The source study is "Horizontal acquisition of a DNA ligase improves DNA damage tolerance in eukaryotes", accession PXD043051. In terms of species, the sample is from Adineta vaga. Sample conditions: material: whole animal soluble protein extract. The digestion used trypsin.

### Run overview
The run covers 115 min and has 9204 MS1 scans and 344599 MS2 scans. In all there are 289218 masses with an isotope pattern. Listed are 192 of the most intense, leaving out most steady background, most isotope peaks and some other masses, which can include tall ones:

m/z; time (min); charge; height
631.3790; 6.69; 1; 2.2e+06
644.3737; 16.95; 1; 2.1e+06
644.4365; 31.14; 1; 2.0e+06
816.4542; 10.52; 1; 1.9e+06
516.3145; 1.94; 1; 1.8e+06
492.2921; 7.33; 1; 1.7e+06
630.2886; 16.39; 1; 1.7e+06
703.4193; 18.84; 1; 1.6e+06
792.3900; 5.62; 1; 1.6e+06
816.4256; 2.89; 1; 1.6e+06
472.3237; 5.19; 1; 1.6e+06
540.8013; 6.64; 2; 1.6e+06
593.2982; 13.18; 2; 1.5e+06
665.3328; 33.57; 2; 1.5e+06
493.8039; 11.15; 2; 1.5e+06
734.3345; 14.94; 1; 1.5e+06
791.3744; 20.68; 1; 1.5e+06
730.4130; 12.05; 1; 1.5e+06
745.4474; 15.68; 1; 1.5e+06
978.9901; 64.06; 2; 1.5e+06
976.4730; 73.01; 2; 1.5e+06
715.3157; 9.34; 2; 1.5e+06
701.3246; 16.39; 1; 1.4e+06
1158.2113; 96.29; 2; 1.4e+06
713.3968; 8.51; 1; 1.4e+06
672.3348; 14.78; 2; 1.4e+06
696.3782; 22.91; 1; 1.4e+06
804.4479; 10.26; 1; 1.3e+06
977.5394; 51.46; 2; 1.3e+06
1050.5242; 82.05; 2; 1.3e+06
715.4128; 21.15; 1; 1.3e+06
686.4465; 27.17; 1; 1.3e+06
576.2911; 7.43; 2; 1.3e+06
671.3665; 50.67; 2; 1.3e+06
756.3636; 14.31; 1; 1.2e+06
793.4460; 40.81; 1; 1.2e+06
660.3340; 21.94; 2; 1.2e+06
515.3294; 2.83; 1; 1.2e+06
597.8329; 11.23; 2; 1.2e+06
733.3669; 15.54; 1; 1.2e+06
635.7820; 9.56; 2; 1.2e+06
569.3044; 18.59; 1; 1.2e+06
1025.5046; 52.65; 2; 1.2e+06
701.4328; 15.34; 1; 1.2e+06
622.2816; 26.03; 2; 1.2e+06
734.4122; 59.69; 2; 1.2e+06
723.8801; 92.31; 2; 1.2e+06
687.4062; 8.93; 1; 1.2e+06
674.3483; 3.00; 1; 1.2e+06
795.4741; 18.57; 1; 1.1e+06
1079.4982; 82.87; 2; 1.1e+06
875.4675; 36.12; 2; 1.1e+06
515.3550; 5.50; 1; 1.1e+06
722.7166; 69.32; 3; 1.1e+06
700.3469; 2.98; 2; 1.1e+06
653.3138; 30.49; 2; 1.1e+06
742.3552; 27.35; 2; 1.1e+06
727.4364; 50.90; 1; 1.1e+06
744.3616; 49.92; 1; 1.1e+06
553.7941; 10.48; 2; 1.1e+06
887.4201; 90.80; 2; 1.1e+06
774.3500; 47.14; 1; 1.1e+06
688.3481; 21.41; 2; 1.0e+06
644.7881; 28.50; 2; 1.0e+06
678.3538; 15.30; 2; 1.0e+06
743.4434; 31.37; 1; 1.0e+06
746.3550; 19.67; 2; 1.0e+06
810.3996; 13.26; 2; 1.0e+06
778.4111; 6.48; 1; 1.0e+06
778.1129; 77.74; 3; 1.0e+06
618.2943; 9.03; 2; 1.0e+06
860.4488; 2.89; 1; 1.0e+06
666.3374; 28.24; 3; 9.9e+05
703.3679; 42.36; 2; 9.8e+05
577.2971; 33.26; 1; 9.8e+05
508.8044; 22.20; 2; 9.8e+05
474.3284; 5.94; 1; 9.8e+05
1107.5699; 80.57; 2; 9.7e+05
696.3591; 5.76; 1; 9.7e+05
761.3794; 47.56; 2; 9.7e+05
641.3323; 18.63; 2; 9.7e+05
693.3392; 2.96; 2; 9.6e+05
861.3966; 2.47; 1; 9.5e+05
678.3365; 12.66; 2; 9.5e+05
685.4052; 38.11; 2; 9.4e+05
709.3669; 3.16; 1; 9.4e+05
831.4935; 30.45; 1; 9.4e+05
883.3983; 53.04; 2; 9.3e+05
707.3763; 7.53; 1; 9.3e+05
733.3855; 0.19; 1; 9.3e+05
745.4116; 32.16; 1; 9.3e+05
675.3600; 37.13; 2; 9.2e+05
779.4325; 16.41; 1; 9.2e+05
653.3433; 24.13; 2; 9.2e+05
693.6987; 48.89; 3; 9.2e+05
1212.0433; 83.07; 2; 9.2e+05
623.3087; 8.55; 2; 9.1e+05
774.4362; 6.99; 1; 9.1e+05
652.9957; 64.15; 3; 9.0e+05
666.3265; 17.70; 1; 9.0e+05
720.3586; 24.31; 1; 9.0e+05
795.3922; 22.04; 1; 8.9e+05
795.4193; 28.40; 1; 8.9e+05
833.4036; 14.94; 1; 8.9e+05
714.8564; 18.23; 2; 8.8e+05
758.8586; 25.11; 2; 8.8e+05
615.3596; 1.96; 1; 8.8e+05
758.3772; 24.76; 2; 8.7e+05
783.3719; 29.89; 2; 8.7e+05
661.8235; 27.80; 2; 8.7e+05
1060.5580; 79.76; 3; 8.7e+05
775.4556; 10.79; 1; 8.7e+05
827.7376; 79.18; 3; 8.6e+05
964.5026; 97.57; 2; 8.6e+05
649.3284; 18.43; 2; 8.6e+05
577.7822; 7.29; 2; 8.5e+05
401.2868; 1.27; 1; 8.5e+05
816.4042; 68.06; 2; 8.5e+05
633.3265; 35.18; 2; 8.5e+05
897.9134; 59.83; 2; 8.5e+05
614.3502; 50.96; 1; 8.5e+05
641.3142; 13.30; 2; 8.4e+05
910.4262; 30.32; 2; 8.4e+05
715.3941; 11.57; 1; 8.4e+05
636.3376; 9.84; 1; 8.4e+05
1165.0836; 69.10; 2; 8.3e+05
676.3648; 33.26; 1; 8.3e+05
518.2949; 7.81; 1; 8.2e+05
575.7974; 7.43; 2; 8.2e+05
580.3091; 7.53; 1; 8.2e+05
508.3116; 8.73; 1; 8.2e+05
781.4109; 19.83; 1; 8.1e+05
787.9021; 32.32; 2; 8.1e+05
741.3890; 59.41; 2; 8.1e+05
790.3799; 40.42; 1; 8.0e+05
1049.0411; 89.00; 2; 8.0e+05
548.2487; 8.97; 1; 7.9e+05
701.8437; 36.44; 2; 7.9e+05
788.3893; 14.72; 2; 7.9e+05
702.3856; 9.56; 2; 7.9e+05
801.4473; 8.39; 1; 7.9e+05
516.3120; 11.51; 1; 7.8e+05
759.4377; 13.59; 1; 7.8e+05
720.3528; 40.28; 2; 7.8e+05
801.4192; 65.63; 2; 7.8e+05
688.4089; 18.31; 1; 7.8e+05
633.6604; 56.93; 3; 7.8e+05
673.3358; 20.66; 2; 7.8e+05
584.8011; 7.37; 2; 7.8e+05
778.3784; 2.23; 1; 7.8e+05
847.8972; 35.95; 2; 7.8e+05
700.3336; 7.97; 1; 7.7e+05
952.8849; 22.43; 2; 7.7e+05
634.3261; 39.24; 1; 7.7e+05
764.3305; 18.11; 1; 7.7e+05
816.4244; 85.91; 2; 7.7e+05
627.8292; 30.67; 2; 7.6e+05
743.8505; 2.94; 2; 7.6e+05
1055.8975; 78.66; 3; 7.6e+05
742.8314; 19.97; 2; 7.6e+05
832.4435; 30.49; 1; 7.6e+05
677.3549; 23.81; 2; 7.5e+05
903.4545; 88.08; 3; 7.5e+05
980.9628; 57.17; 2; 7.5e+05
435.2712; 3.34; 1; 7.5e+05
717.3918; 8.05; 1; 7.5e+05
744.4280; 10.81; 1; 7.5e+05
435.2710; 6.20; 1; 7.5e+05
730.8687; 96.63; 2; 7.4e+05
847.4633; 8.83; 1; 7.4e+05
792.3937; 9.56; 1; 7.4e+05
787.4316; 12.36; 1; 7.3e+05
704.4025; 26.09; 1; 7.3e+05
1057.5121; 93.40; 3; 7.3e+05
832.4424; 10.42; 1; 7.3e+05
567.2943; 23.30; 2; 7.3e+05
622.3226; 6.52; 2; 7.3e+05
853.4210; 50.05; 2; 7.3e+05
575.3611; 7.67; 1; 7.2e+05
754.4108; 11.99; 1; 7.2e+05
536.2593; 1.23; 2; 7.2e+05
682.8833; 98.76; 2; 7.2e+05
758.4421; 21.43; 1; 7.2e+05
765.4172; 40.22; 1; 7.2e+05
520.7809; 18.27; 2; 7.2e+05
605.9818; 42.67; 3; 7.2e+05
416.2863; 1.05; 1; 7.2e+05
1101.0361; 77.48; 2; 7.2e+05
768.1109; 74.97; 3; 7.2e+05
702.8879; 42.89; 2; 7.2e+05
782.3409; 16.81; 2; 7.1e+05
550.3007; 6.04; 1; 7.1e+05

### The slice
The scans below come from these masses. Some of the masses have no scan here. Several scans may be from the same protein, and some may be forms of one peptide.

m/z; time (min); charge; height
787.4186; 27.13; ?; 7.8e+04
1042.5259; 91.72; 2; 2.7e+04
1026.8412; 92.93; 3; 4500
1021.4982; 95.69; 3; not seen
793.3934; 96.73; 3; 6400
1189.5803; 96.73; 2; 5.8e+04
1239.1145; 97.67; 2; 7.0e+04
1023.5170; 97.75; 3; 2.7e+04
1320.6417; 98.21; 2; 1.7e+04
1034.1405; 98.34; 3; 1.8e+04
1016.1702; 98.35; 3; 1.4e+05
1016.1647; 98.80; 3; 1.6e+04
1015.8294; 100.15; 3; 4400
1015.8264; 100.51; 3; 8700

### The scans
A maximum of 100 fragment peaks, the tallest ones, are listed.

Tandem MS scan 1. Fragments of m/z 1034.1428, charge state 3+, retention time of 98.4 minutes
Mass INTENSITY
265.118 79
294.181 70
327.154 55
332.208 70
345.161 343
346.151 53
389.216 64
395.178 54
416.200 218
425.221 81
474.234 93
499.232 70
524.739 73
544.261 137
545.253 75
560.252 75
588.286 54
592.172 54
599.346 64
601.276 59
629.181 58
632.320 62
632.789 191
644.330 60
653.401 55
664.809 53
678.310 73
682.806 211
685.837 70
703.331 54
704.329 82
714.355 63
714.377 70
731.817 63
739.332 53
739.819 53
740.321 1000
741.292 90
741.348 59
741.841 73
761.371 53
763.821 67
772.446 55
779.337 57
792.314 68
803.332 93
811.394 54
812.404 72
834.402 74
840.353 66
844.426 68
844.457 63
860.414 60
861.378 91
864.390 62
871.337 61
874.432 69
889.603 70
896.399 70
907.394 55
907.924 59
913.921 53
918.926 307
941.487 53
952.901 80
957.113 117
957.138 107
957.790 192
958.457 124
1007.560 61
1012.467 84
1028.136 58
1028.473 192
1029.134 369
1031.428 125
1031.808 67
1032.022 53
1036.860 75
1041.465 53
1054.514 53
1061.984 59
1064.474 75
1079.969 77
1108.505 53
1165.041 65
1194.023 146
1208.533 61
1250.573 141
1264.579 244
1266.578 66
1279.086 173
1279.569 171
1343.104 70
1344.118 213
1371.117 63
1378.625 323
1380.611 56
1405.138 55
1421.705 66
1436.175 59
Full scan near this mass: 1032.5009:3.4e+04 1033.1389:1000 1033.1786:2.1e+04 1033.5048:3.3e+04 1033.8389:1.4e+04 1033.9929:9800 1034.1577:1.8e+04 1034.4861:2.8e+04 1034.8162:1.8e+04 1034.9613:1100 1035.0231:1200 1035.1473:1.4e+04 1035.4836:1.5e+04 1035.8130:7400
Potential peptides:
1) C[Carbamidomethyl]ALAQGVQIVGVNDP[Oxidation]FIPADYMVYMFK, carrying a calcium ion in place of two protons (+37.947 Da) at an undetermined site (0.40)
Source protein: Glyceraldehyde-3-phosphate dehydrogenase (EDS130_LOCUS20354, A0A814G483, Adineta ricciae), if the peptide is right
Fragment assignments: 294.18 y2, 425.22 y3, 588.29 y4, 1264.58 y10, 632.79 y10++, 952.90 y15++, 1250.57 y21++, 1279.09 y22++, 1343.10 y23++, 1378.63 y24++, 345.16 b3, 416.20 b4, 544.26 b5, 601.28 b6, 941.49 b9, 327.15 b3-H2O, 1028.14 prec-H2O+++, 1028.47 prec-NH3+++

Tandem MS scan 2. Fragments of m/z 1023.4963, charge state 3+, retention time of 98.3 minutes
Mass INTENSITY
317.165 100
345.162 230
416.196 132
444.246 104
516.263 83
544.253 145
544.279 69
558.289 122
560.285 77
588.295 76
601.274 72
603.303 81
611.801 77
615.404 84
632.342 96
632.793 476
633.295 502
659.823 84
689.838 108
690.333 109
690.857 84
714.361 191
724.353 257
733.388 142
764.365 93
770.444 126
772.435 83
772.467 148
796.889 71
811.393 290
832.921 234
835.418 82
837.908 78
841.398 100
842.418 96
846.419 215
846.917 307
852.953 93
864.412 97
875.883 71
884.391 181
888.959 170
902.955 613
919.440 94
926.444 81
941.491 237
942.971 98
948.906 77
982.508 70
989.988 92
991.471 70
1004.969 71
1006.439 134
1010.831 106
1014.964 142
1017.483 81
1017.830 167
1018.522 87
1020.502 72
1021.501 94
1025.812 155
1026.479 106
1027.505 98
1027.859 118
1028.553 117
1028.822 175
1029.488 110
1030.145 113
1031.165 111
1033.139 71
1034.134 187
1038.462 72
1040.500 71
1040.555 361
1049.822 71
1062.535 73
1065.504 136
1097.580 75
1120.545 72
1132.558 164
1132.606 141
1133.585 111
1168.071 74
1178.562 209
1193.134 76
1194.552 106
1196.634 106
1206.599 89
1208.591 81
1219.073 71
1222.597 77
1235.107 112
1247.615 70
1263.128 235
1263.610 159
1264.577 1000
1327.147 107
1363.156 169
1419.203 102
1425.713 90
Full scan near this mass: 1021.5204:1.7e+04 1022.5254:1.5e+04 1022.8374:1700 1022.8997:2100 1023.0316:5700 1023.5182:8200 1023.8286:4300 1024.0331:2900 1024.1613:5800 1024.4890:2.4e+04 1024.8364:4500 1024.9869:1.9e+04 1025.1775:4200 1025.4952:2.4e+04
Potential peptides:
1) C[Carbamidomethyl]ALAQGVQIVGVNDPFIPADYMVYMFK + a sodium ion in place of a proton (+21.982 Da) (site open) (0.40)
Source protein: Glyceraldehyde-3-phosphate dehydrogenase (EDS130_LOCUS20354, A0A814G483, Adineta ricciae), if the peptide is right
Fragment assignments: 588.30 y4, 1264.58 y10, 632.79 y10++, 811.39 y13++, 1014.96 y17++, 1263.13 y22++, 1327.15 y23++, 1419.20 y25++, 345.16 b3, 416.20 b4, 544.25 b5, 601.27 b6, 941.49 b9, 1040.56 b10, 1097.58 b11, 1196.63 b12, 1006.44 y17-NH3++, 317.17 a3, 516.26 a5, 1017.48 prec-H2O+++, 1017.83 prec-NH3+++, 633.30 y10++ isotope

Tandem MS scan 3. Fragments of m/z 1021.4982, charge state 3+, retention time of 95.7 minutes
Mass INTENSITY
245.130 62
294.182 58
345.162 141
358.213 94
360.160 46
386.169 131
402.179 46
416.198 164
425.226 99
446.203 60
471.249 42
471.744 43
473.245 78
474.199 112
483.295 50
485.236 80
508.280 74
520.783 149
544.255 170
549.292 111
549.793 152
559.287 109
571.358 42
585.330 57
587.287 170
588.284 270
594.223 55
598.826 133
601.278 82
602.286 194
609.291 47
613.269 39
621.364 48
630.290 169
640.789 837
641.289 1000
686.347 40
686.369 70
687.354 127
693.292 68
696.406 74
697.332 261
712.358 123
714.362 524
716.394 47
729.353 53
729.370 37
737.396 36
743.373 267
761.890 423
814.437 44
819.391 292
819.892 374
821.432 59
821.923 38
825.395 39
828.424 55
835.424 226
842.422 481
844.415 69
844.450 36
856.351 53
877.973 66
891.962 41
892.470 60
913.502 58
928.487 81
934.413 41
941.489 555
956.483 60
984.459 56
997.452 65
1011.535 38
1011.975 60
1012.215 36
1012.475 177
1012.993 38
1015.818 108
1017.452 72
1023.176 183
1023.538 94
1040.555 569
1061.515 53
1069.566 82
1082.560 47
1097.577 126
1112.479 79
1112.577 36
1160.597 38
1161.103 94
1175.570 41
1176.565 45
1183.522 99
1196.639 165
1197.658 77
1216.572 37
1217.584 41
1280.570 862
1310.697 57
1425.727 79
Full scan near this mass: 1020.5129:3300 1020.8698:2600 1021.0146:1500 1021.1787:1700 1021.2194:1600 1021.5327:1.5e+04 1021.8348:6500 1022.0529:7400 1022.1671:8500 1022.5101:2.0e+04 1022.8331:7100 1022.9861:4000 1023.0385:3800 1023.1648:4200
Potential peptides:
1) C[Carbamidomethyl]ALAQGVQIVGVNDPFIPADYM[Oxidation]VYMFK (0.99)
Source protein: Glyceraldehyde-3-phosphate dehydrogenase (EDS130_LOCUS20354, A0A814G483, Adineta ricciae)
Fragment assignments: 294.18 y2, 425.23 y3, 588.28 y4, 687.35 y5, 997.45 y7, 1112.48 y8, 1183.52 y9, 1280.57 y10, 640.79 y10++, 697.33 y11++, 819.39 y13++, 1011.98 y17++, 1061.52 y18++, 345.16 b3, 416.20 b4, 544.26 b5, 601.28 b6, 941.49 b9, 1040.56 b10, 1097.58 b11, 1196.64 b12, 1310.70 b13, 1425.73 b14, 1216.57 y10-CH4SO, 1023.54 b10-NH3, 1015.82 prec-NH3+++, 245.13 int. PF, 358.21 int. PFI, 386.17 int. GVND, 474.20 int. NDPF, 594.22 int. PADYM[Oxidation], 693.29 int. PADYM[Oxidation]V, 641.29 y10++ isotope, 819.89 y13++ isotope, 1217.58 y10-CH4SO isotope

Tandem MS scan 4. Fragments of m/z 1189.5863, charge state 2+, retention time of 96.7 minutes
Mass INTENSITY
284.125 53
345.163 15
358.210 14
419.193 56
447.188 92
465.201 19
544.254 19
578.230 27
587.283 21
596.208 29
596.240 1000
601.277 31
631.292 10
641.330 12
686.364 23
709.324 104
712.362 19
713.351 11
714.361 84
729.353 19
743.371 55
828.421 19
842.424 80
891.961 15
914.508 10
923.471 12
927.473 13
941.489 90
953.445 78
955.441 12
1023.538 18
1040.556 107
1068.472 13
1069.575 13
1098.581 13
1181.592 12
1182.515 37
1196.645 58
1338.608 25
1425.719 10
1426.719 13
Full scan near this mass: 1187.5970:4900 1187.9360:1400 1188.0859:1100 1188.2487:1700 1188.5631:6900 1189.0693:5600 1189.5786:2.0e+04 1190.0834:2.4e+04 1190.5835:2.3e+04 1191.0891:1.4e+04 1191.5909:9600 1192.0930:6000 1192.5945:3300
Against scan 3, the neutral mass is about 684.31 Da lighter. Shared peaks include scan 3's b3, b5, b6, b9, b10, b12 and b14.
Potential peptides:
1) C[Carbamidomethyl]ALAQGVQIVGVNDPFIPADYM (0.90)
Source protein: Glyceraldehyde-3-phosphate dehydrogenase (EDS130_LOCUS20354, A0A814G483, Adineta ricciae)
Fragment assignments: 596.24 y5, 709.32 y6, 953.45 y8, 1068.47 y9, 1182.52 y10, 1338.61 y12, 345.16 b3, 544.25 b5, 601.28 b6, 941.49 b9, 1040.56 b10, 1196.65 b12, 1425.72 b14, 578.23 y5-H2O, 923.47 b9-H2O, 1023.54 b10-NH3, 284.13 int. PAD, 358.21 int. PFI, 447.19 int. PADY, 641.33 int. PFIPAD, 1426.72 b14 isotope

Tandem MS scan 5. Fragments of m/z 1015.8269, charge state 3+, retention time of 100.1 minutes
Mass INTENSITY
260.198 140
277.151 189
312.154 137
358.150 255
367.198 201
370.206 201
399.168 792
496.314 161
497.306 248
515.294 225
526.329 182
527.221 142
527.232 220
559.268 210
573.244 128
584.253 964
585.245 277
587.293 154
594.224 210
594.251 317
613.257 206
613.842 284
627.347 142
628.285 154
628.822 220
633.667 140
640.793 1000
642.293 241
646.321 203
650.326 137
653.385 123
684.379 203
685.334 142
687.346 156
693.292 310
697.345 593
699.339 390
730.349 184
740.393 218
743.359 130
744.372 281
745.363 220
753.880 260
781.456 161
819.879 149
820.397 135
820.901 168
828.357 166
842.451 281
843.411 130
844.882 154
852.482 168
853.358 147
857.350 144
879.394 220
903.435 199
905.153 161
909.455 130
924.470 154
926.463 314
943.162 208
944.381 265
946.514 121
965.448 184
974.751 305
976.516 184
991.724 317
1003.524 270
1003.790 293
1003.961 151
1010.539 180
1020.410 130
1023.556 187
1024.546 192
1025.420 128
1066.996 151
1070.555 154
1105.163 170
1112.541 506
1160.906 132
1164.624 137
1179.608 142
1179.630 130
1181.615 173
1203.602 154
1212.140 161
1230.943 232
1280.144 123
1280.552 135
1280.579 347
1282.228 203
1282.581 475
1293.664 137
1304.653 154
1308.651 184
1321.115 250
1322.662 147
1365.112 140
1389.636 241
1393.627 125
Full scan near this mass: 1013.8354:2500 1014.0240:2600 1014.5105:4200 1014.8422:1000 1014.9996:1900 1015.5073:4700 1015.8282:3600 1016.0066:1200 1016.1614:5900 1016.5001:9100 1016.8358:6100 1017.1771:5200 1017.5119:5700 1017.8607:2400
Potential peptides: unassigned

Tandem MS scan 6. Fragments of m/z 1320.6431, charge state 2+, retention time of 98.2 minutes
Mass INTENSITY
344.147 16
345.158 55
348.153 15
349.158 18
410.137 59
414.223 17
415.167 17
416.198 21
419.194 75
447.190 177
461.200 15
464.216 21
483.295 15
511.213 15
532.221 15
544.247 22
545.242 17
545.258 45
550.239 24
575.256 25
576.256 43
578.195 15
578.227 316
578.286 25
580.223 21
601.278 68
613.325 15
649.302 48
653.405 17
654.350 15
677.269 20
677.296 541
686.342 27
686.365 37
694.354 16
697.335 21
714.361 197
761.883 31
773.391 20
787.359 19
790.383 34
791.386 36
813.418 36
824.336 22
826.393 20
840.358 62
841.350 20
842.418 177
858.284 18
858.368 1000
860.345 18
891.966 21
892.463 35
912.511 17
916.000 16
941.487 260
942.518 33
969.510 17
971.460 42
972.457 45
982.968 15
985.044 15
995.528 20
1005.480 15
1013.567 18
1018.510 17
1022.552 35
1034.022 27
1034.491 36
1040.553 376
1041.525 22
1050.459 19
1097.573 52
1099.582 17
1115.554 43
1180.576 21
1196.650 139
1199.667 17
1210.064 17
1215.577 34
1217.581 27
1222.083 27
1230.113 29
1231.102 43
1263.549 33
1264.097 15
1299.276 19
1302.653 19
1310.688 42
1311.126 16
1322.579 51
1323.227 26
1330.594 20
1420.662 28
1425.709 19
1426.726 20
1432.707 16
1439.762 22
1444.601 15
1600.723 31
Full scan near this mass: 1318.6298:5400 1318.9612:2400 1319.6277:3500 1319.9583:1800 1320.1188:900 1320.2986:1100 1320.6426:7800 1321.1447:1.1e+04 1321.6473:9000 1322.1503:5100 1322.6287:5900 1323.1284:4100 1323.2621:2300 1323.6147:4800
Against scan 4, the neutral mass is about 262.11 Da heavier. The peaks in common include that scan's b3, b5, b6, b9, b10, b12 and b14. Shifted by that mass: that scan's y5 to 858.37 (y7 here), y6 to 971.46 (y8 here), y8 to 1215.58 (y10 here), y9 to 1330.59 (y11 here), y12 to 1600.72 (y14 here).
Potential peptides:
1) C[Carbamidomethyl]ALAQGVQIVGVNDPFIPADYMVY (0.99)
Source protein: Glyceraldehyde-3-phosphate dehydrogenase (EDS130_LOCUS20354, A0A814G483, Adineta ricciae)
Fragment assignments: 575.26 y4, 858.37 y7, 971.46 y8, 1215.58 y10, 1330.59 y11, 1600.72 y14, 345.16 b3, 416.20 b4, 544.25 b5, 601.28 b6, 941.49 b9, 1040.55 b10, 1097.57 b11, 1196.65 b12, 1310.69 b13, 1425.71 b14, 840.36 y7-H2O, 1022.55 b10-H2O, 410.14 int. DYM, 447.19 int. PADY, 578.23 int. PADYM, 677.30 int. PADYMV, 972.46 y8 isotope

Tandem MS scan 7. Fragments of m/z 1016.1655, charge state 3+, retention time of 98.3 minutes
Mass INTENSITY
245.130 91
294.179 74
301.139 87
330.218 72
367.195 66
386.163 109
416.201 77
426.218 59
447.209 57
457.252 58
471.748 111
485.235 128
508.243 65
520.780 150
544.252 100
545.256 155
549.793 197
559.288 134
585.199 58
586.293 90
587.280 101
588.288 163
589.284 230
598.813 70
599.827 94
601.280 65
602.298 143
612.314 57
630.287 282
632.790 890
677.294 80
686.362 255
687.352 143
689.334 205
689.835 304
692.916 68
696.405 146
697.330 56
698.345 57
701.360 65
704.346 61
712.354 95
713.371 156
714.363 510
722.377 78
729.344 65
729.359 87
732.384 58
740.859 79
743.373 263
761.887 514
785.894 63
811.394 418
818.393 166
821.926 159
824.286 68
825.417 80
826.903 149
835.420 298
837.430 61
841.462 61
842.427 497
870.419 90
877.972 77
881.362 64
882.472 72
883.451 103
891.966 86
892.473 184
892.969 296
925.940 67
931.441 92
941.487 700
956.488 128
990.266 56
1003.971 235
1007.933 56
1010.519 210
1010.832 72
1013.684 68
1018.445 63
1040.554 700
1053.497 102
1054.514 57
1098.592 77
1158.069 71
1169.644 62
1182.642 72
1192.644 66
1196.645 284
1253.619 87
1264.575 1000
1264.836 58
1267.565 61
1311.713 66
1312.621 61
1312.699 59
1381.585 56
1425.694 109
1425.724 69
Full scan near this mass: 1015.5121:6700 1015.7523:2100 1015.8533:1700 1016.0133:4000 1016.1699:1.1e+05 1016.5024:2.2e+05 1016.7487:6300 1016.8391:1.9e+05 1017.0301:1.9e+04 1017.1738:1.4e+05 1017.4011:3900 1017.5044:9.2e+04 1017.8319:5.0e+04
Relative to scan 3, the neutral mass is about 16.00 Da lighter. Recurring here: that scan's b6, b9, b10, b12, b14, y2, y4 and y5. Shifted by that mass, divided by the ion's charge: scan 3's y10 to 1264.58, y10++ to 632.79, y11++ to 689.33, y13++ to 811.39, y17++ to 1003.97.
Potential peptides:
1) C[Carbamidomethyl]ALAQGVQIVGVNDPFIPADYMVYMFK (0.99)
Source protein: Glyceraldehyde-3-phosphate dehydrogenase (EDS130_LOCUS20354, A0A814G483, Adineta ricciae)
Fragment assignments: 294.18 y2, 588.29 y4, 687.35 y5, 818.39 y6, 1264.58 y10, 632.79 y10++, 689.33 y11++, 811.39 y13++, 925.94 y15++, 1003.97 y17++, 1053.50 y18++, 416.20 b4, 544.25 b5, 601.28 b6, 941.49 b9, 1040.55 b10, 1196.65 b12, 1425.72 b14, 677.29 int. PADYMV, 689.84 y11++ isotope

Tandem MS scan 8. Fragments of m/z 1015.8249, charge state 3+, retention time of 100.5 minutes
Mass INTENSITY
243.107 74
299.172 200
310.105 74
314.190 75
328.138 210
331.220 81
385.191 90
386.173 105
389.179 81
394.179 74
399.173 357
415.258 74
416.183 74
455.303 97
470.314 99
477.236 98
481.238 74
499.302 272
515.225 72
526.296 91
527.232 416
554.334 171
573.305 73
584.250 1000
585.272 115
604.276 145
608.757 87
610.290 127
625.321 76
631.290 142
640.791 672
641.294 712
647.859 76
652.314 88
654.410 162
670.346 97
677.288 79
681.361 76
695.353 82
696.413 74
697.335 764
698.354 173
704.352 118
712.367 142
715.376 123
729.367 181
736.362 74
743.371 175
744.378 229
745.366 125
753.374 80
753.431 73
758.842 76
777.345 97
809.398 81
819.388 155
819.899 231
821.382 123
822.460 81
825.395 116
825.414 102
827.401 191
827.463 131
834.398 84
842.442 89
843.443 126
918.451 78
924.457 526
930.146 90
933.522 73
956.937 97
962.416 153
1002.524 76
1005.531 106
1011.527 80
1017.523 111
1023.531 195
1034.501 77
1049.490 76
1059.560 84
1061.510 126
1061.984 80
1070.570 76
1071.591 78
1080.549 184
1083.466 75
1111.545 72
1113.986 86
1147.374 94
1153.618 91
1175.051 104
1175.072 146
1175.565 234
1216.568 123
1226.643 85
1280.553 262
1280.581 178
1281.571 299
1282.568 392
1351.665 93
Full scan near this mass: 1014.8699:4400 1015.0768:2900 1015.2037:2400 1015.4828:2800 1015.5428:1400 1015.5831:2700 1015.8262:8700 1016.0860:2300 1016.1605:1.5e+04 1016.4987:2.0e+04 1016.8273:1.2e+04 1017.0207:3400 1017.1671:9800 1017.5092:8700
Potential peptides:
1) C[Pyro-carbamidomethyl]ALAQGVQIVGVNDPFIPADYMVYM[Oxidation]FK (0.35)
Source protein: Glyceraldehyde-3-phosphate dehydrogenase (EDS130_LOCUS20354, A0A814G483, Adineta ricciae), if the peptide is right
Fragment assignments: 604.28 y4, 834.40 y6, 1280.58 y10, 640.79 y10++, 697.34 y11++, 819.39 y13++, 1061.51 y18++, 328.14 b3, 399.17 b4, 527.23 b5, 584.25 b6, 924.46 b9, 1023.53 b10, 1080.55 b11, 1216.57 y10-CH4SO, 1005.53 b10-H2O, 394.18 int. YMV, 641.29 y10++ isotope

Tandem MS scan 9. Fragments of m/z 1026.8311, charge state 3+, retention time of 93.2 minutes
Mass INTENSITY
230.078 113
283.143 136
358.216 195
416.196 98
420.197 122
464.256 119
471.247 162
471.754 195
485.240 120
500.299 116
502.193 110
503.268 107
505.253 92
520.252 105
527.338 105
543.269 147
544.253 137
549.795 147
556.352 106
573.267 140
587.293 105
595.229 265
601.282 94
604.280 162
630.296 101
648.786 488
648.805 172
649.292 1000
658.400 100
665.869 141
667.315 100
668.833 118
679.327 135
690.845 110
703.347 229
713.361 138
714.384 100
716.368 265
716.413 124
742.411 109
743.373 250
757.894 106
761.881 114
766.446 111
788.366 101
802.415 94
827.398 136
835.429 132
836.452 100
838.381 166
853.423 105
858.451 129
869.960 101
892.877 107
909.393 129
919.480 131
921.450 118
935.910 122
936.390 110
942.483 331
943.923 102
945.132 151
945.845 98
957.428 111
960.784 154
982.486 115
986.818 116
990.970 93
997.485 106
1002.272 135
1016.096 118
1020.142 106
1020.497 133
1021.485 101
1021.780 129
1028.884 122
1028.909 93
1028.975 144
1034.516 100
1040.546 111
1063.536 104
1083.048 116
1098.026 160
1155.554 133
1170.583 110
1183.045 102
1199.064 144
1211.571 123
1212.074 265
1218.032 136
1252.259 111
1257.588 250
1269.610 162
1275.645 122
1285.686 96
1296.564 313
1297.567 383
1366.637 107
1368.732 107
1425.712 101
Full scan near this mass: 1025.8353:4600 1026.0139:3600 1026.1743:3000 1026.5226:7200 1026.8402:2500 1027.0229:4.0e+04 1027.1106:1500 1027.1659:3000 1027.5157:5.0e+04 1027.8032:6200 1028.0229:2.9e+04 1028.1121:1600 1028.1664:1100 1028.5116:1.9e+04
Compared with scan 3, the neutral mass is about 16.00 Da heavier. The peaks in common include scan 3's b4, b5, b6, b10 and b14. Moved by the same mass, divided by the ion's charge: scan 3's y4 to 604.28, y5 to 703.35, y10 to 1296.56, y10++ to 648.79.
Potential peptides:
1) C[Carbamidomethyl]ALAQGVQIVGVNDPFIPADYM[Oxidation]VYM[Oxidation]FK (0.90)
Source protein: Glyceraldehyde-3-phosphate dehydrogenase (EDS130_LOCUS20354, A0A814G483, Adineta ricciae)
Fragment assignments: 604.28 y4, 703.35 y5, 1296.56 y10, 648.79 y10++, 416.20 b4, 544.25 b5, 601.28 b6, 1040.55 b10, 1425.71 b14, 1297.57 y10 isotope

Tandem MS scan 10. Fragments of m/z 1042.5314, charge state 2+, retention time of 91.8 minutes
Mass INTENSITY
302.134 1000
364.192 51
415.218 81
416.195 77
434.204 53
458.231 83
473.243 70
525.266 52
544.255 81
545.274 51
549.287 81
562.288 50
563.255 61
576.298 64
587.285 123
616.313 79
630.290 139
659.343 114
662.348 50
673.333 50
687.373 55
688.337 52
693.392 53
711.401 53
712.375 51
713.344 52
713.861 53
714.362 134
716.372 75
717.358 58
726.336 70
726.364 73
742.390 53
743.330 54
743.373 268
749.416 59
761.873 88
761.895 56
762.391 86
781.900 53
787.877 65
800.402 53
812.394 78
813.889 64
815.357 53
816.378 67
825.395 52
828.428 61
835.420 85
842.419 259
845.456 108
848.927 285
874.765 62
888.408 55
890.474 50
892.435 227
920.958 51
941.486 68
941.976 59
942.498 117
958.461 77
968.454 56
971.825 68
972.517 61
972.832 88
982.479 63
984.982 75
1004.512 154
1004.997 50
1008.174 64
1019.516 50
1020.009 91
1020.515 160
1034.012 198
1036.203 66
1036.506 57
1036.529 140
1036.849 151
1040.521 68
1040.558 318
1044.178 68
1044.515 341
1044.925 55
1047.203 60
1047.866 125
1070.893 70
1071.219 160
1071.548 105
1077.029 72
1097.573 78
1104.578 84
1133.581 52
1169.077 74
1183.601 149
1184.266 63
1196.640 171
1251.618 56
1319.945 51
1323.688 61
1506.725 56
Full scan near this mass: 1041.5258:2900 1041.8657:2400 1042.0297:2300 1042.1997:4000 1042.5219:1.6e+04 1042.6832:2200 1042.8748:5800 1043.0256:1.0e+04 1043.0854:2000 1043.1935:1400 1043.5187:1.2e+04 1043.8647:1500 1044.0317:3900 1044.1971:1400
Relative to scan 4, the neutral mass is about 294.11 Da lighter. The peaks in common include scan 4's b5, b9, b10 and b12. Moved by the same mass: that scan's y5 to 302.13 (y3 here), y6 to 415.22 (y4 here), y8 to 659.34 (y6 here), y10 to 888.41 (y8 here).
Potential peptides:
1) C[Carbamidomethyl]ALAQGVQIVGVNDPFIPAD (0.99)
Source protein: Glyceraldehyde-3-phosphate dehydrogenase (EDS130_LOCUS20354, A0A814G483, Adineta ricciae)
Fragment assignments: 302.13 y3, 415.22 y4, 562.29 y5, 659.34 y6, 888.41 y8, 416.20 b4, 544.26 b5, 941.49 b9, 1040.56 b10, 1097.57 b11, 1196.64 b12, 1034.01 prec-NH3++

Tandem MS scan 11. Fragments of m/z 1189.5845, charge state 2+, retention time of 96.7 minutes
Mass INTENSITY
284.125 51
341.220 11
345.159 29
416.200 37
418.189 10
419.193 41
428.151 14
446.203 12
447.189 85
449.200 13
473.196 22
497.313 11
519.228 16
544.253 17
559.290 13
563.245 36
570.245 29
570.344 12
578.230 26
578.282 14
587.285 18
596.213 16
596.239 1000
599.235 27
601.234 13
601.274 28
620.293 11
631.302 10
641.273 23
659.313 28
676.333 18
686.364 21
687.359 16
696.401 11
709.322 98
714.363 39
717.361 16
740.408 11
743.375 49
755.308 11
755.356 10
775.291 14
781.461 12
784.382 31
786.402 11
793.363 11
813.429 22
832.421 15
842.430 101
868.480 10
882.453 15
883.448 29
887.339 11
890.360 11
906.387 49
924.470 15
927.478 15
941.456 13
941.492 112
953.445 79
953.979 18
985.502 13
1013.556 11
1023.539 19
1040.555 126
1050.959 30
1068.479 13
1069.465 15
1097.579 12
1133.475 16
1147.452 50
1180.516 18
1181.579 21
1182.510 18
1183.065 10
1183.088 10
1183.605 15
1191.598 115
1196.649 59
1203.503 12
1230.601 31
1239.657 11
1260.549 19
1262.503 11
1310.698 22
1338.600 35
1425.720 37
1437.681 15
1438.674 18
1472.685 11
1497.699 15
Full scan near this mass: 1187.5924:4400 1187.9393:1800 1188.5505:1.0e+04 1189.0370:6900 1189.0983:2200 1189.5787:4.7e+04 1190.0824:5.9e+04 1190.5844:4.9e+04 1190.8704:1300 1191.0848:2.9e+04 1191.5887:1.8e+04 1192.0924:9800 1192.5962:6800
The same precursor as scan 4 and at about the same time. Shared peaks include scan 4's b12, b14, y5, y6, y8, y9, y10 and y12.
Potential peptides:
1) C[Carbamidomethyl]ALAQGVQIVGVNDPFIPADYM (0.99)
Source protein: Glyceraldehyde-3-phosphate dehydrogenase (EDS130_LOCUS20354, A0A814G483, Adineta ricciae)
Fragment assignments: 428.15 y3, 596.24 y5, 709.32 y6, 953.45 y8, 1068.48 y9, 1182.51 y10, 1338.60 y12, 1437.68 y13, 345.16 b3, 416.20 b4, 544.25 b5, 601.27 b6, 941.49 b9, 1040.56 b10, 1097.58 b11, 1196.65 b12, 1310.70 b13, 1425.72 b14, 578.23 y5-H2O, 924.47 b9-NH3, 1023.54 b10-NH3, 284.13 int. PAD, 341.22 int. VQI, 447.19 int. PADY, 1438.67 y13 isotope

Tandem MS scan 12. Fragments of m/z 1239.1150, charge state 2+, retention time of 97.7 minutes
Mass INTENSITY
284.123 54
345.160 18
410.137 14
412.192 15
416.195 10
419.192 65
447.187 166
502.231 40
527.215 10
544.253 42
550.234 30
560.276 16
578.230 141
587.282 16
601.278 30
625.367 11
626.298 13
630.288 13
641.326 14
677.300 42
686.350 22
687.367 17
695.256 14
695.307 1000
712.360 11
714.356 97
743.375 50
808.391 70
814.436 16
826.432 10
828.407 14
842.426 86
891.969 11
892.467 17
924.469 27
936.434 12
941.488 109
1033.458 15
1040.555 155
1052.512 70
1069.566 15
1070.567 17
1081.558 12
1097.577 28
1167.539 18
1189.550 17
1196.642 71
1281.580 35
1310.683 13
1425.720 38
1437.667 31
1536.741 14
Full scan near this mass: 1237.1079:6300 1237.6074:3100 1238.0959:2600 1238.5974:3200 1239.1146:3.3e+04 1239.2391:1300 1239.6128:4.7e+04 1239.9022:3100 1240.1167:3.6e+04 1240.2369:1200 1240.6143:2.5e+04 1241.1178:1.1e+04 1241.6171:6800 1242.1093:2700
Relative to scan 4, the neutral mass is about 99.06 Da heavier. Shared peaks include scan 4's b3, b5, b6, b9, b10, b12 and b14. Moved by the same mass: scan 4's y5 to 695.31 (y6 here), y6 to 808.39 (y7 here), y8 to 1052.51 (y9 here), y9 to 1167.54 (y10 here), y10 to 1281.58 (y11 here).
Potential peptides:
1) C[Carbamidomethyl]ALAQGVQIVGVNDPFIPADYMV (0.99)
Source protein: Glyceraldehyde-3-phosphate dehydrogenase (EDS130_LOCUS20354, A0A814G483, Adineta ricciae)
Fragment assignments: 412.19 y3, 527.22 y4, 695.31 y6, 808.39 y7, 1052.51 y9, 1167.54 y10, 1281.58 y11, 1437.67 y13, 1536.74 y14, 345.16 b3, 416.20 b4, 544.25 b5, 601.28 b6, 828.41 b8, 941.49 b9, 1040.56 b10, 1097.58 b11, 1196.64 b12, 1310.68 b13, 1425.72 b14, 677.30 y6-H2O, 924.47 b9-NH3, 284.12 int. PAD, 410.14 int. DYM, 447.19 int. PADY, 578.23 int. PADYM, 641.33 int. PFIPAD

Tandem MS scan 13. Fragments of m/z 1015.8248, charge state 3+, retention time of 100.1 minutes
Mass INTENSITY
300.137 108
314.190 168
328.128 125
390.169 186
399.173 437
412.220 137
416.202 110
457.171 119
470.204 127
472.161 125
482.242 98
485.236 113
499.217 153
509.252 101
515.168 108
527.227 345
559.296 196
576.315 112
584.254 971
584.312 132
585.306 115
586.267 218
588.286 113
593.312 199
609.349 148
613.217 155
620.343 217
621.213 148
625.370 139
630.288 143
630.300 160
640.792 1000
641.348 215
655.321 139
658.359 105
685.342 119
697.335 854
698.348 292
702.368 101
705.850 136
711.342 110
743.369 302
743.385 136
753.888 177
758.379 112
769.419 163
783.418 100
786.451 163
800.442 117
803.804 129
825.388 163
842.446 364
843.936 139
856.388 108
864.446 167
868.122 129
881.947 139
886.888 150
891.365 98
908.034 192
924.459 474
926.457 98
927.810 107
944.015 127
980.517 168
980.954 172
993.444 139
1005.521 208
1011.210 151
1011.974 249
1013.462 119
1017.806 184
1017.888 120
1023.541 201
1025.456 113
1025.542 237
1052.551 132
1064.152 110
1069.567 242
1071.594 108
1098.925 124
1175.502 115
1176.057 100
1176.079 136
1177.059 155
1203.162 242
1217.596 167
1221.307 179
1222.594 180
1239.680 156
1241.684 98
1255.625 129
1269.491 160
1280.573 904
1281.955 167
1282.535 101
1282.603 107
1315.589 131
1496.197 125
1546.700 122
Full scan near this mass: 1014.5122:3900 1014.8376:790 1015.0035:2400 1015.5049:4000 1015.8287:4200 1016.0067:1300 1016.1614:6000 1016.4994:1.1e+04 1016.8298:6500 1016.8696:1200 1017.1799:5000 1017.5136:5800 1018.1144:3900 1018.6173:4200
Potential peptides:
1) C[Pyro-carbamidomethyl]ALAQGVQIVGVNDPFIPADYM[Oxidation]VYMFK (0.30)
2) C[Pyro-carbamidomethyl]ALAQGVQIVGVNDPFIP[Oxidation]ADYMVYMFK (0.05)
The doubt is over which residue is modified.
Source protein: Glyceraldehyde-3-phosphate dehydrogenase (EDS130_LOCUS20354, A0A814G483, Adineta ricciae), if the peptide is right
Fragment assignments under the best match: 588.29 y4, 1280.57 y10, 640.79 y10++, 697.34 y11++, 1011.97 y17++, 328.13 b3, 399.17 b4, 527.23 b5, 584.25 b6, 924.46 b9, 1023.54 b10, 1222.59 y21-H2O++, 1005.52 b10-H2O, 300.14 a3

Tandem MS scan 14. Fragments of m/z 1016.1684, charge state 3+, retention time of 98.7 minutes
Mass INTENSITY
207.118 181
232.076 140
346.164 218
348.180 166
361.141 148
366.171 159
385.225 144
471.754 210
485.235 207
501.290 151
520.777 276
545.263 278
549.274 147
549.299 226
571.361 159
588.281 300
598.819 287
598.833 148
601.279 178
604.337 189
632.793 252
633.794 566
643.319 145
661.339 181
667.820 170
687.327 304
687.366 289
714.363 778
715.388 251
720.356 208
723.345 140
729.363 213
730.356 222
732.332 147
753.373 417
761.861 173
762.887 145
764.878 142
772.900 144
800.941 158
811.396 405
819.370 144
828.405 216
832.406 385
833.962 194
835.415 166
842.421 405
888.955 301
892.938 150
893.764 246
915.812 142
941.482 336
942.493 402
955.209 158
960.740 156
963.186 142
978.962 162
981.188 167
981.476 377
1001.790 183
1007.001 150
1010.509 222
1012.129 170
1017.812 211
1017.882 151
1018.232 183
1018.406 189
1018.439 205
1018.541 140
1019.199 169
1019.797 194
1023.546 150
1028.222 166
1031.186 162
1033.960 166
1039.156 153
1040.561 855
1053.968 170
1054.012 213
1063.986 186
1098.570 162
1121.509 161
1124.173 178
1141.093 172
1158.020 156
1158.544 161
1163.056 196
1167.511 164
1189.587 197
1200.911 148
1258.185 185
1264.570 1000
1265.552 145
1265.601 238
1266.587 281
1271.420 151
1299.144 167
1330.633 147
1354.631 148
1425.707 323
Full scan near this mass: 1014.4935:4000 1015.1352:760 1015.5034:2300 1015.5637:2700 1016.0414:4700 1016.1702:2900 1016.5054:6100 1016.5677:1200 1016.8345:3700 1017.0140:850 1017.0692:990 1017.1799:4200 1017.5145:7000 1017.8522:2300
The same precursor as scan 7 and at about the same time. Shared peaks include that scan's b9, b10, b14, y4, y5, y10, y10++ and y13++.
Potential peptides:
1) C[Carbamidomethyl]ALAQGVQIVGVNDPFIPADYMVYMFK (0.90)
Source protein: Glyceraldehyde-3-phosphate dehydrogenase (EDS130_LOCUS20354, A0A814G483, Adineta ricciae)
Fragment assignments: 588.28 y4, 687.37 y5, 981.48 y7, 1167.51 y9, 1264.57 y10, 632.79 y10++, 811.40 y13++, 232.08 b2, 601.28 b6, 828.41 b8, 941.48 b9, 1040.56 b10, 1425.71 b14, 1023.55 b10-NH3, 1010.51 prec-NH3+++, 942.49 b9 isotope

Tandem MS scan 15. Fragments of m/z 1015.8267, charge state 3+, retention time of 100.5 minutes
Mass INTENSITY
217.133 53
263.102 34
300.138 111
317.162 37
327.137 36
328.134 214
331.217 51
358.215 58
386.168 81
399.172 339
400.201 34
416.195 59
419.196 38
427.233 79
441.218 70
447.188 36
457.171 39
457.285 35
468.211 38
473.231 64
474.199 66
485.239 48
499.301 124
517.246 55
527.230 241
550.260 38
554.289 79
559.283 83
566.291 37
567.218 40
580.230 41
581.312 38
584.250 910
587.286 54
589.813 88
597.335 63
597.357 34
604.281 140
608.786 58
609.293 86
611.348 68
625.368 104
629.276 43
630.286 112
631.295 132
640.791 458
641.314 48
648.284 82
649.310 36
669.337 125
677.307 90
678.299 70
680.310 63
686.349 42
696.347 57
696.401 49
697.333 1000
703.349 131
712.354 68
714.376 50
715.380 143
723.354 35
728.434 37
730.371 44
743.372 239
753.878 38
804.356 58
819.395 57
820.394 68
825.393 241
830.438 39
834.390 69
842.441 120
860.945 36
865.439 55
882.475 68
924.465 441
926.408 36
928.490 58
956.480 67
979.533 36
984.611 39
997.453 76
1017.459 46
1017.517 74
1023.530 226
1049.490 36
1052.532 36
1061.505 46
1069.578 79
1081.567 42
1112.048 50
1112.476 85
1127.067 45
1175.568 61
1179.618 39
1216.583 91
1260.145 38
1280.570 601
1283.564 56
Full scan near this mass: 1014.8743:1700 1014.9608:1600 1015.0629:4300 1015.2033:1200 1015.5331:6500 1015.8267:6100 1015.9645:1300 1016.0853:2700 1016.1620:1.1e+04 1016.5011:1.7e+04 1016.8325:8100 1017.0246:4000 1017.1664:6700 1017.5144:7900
Against scan 3, this peptide measures about 17.01 Da lighter. The peaks in common include scan 3's y7, y8, y10, y10++, y11++, y13++ and y18++. Moved by the same mass: scan 3's b5 to 527.23, b6 to 584.25, b9 to 924.47, b10 to 1023.53, b12 to 1179.62.
Potential peptides:
1) C[Pyro-carbamidomethyl]ALAQGVQIVGVNDPFIPADYMVYM[Oxidation]FK (0.70)
Source protein: Glyceraldehyde-3-phosphate dehydrogenase (EDS130_LOCUS20354, A0A814G483, Adineta ricciae), if the peptide is right
Fragment assignments: 441.22 y3, 604.28 y4, 703.35 y5, 834.39 y6, 997.45 y7, 1112.48 y8, 1280.57 y10, 640.79 y10++, 697.33 y11++, 819.40 y13++, 1061.51 y18++, 328.13 b3, 399.17 b4, 527.23 b5, 584.25 b6, 924.47 b9, 1023.53 b10, 1179.62 b12, 608.79 y10-CH4SO++, 567.22 b6-NH3, 300.14 a3, 358.22 int. PFI, 386.17 int. GVND, 447.19 int. PADY, 474.20 int. NDPF, 609.29 y10-CH4SO++ isotope

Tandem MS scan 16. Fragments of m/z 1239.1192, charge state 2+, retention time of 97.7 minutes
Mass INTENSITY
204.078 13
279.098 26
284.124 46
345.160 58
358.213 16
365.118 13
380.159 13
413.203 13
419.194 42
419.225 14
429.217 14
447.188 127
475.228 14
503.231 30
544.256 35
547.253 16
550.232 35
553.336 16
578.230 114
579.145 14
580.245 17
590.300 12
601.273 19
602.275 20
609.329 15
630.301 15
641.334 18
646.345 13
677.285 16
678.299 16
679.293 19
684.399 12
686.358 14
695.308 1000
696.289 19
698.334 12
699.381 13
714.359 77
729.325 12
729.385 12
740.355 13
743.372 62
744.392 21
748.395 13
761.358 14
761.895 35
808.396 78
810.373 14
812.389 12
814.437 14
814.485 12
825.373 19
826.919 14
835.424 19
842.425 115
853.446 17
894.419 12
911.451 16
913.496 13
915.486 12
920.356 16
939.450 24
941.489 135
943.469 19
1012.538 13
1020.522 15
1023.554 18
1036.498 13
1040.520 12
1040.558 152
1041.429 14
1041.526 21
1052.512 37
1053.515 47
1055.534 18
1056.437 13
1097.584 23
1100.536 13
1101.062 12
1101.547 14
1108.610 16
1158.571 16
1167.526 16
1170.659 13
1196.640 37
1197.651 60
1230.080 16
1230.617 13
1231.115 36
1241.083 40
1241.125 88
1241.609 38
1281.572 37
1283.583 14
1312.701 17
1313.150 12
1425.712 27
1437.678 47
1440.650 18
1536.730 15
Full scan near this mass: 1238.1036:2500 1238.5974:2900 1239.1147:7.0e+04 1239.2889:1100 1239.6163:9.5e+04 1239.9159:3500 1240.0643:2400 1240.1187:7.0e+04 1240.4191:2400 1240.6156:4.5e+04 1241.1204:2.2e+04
The same precursor as scan 12 and at about the same time. The peaks in common include scan 12's b14, y6, y7, y9, y10, y11, y13 and y14.
Potential peptides:
1) C[Carbamidomethyl]ALAQGVQIVGVNDPFIPADYMV (0.99)
Source protein: Glyceraldehyde-3-phosphate dehydrogenase (EDS130_LOCUS20354, A0A814G483, Adineta ricciae)
Fragment assignments: 695.31 y6, 808.40 y7, 1052.51 y9, 1167.53 y10, 1281.57 y11, 1437.68 y13, 1536.73 y14, 345.16 b3, 544.26 b5, 601.27 b6, 941.49 b9, 1040.56 b10, 1097.58 b11, 1196.64 b12, 1425.71 b14, 580.25 y5-H2O, 677.29 y6-H2O, 204.08 a2, 913.50 a9, 1230.62 prec-NH3++, 279.10 int. DY, 284.12 int. PAD, 358.21 int. PFI, 447.19 int. PADY, 578.23 int. PADYM, 641.33 int. PFIPAD, 1053.52 y9 isotope, 1231.12 prec-NH3++ isotope

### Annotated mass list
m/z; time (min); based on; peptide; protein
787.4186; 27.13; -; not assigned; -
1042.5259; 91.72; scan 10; C[Carbamidomethyl]ALAQGVQIVGVNDPFIPAD; Glyceraldehyde-3-phosphate dehydrogenase (A0A814G483)
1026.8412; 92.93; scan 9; C[Carbamidomethyl]ALAQGVQIVGVNDPFIPADYM[Oxidation]VYM[Oxidation]FK; Glyceraldehyde-3-phosphate dehydrogenase (A0A814G483)
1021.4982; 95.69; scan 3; C[Carbamidomethyl]ALAQGVQIVGVNDPFIPADYM[Oxidation]VYMFK; Glyceraldehyde-3-phosphate dehydrogenase (A0A814G483)
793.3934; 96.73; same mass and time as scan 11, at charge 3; C[Carbamidomethyl]ALAQGVQIVGVNDPFIPADYM; Glyceraldehyde-3-phosphate dehydrogenase (A0A814G483)
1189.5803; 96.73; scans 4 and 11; C[Carbamidomethyl]ALAQGVQIVGVNDPFIPADYM; Glyceraldehyde-3-phosphate dehydrogenase (A0A814G483)
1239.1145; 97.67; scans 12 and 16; C[Carbamidomethyl]ALAQGVQIVGVNDPFIPADYMV; Glyceraldehyde-3-phosphate dehydrogenase (A0A814G483)
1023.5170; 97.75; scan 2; C[Carbamidomethyl]ALAQGVQIVGVNDPFIPADYMVYMFK, carrying a sodium ion in place of a proton (+21.982 Da) at an undetermined site (only a guess); Glyceraldehyde-3-phosphate dehydrogenase (A0A814G483), if the peptide is right
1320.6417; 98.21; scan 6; C[Carbamidomethyl]ALAQGVQIVGVNDPFIPADYMVY; Glyceraldehyde-3-phosphate dehydrogenase (A0A814G483)
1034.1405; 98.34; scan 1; C[Carbamidomethyl]ALAQGVQIVGVNDP[Oxidation]FIPADYMVYMFK plus a calcium ion in place of two protons (+37.947 Da), site not determined (only a guess); Glyceraldehyde-3-phosphate dehydrogenase (A0A814G483), if the peptide is right
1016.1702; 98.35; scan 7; C[Carbamidomethyl]ALAQGVQIVGVNDPFIPADYMVYMFK; Glyceraldehyde-3-phosphate dehydrogenase (A0A814G483)
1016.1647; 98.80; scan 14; C[Carbamidomethyl]ALAQGVQIVGVNDPFIPADYMVYMFK; Glyceraldehyde-3-phosphate dehydrogenase (A0A814G483)
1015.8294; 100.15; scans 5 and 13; C[Pyro-carbamidomethyl]ALAQGVQIVGVNDPFIPADYM[Oxidation]VYMFK (only a guess); Glyceraldehyde-3-phosphate dehydrogenase (A0A814G483), if the peptide is right
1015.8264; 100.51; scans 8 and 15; C[Pyro-carbamidomethyl]ALAQGVQIVGVNDPFIPADYMVYM[Oxidation]FK (uncertain); Glyceraldehyde-3-phosphate dehydrogenase (A0A814G483), if the peptide is right

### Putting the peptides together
- Scans 3, 4, 6, 7, 9, 10, 11, 12, 14 and 16: 5 peptides of Glyceraldehyde-3-phosphate dehydrogenase (EDS130_LOCUS20354, A0A814G483, Adineta ricciae). These scans cover residues 23-49 of its 339 residues. Scans 1, 2, 8, 13 and 15 may belong here too.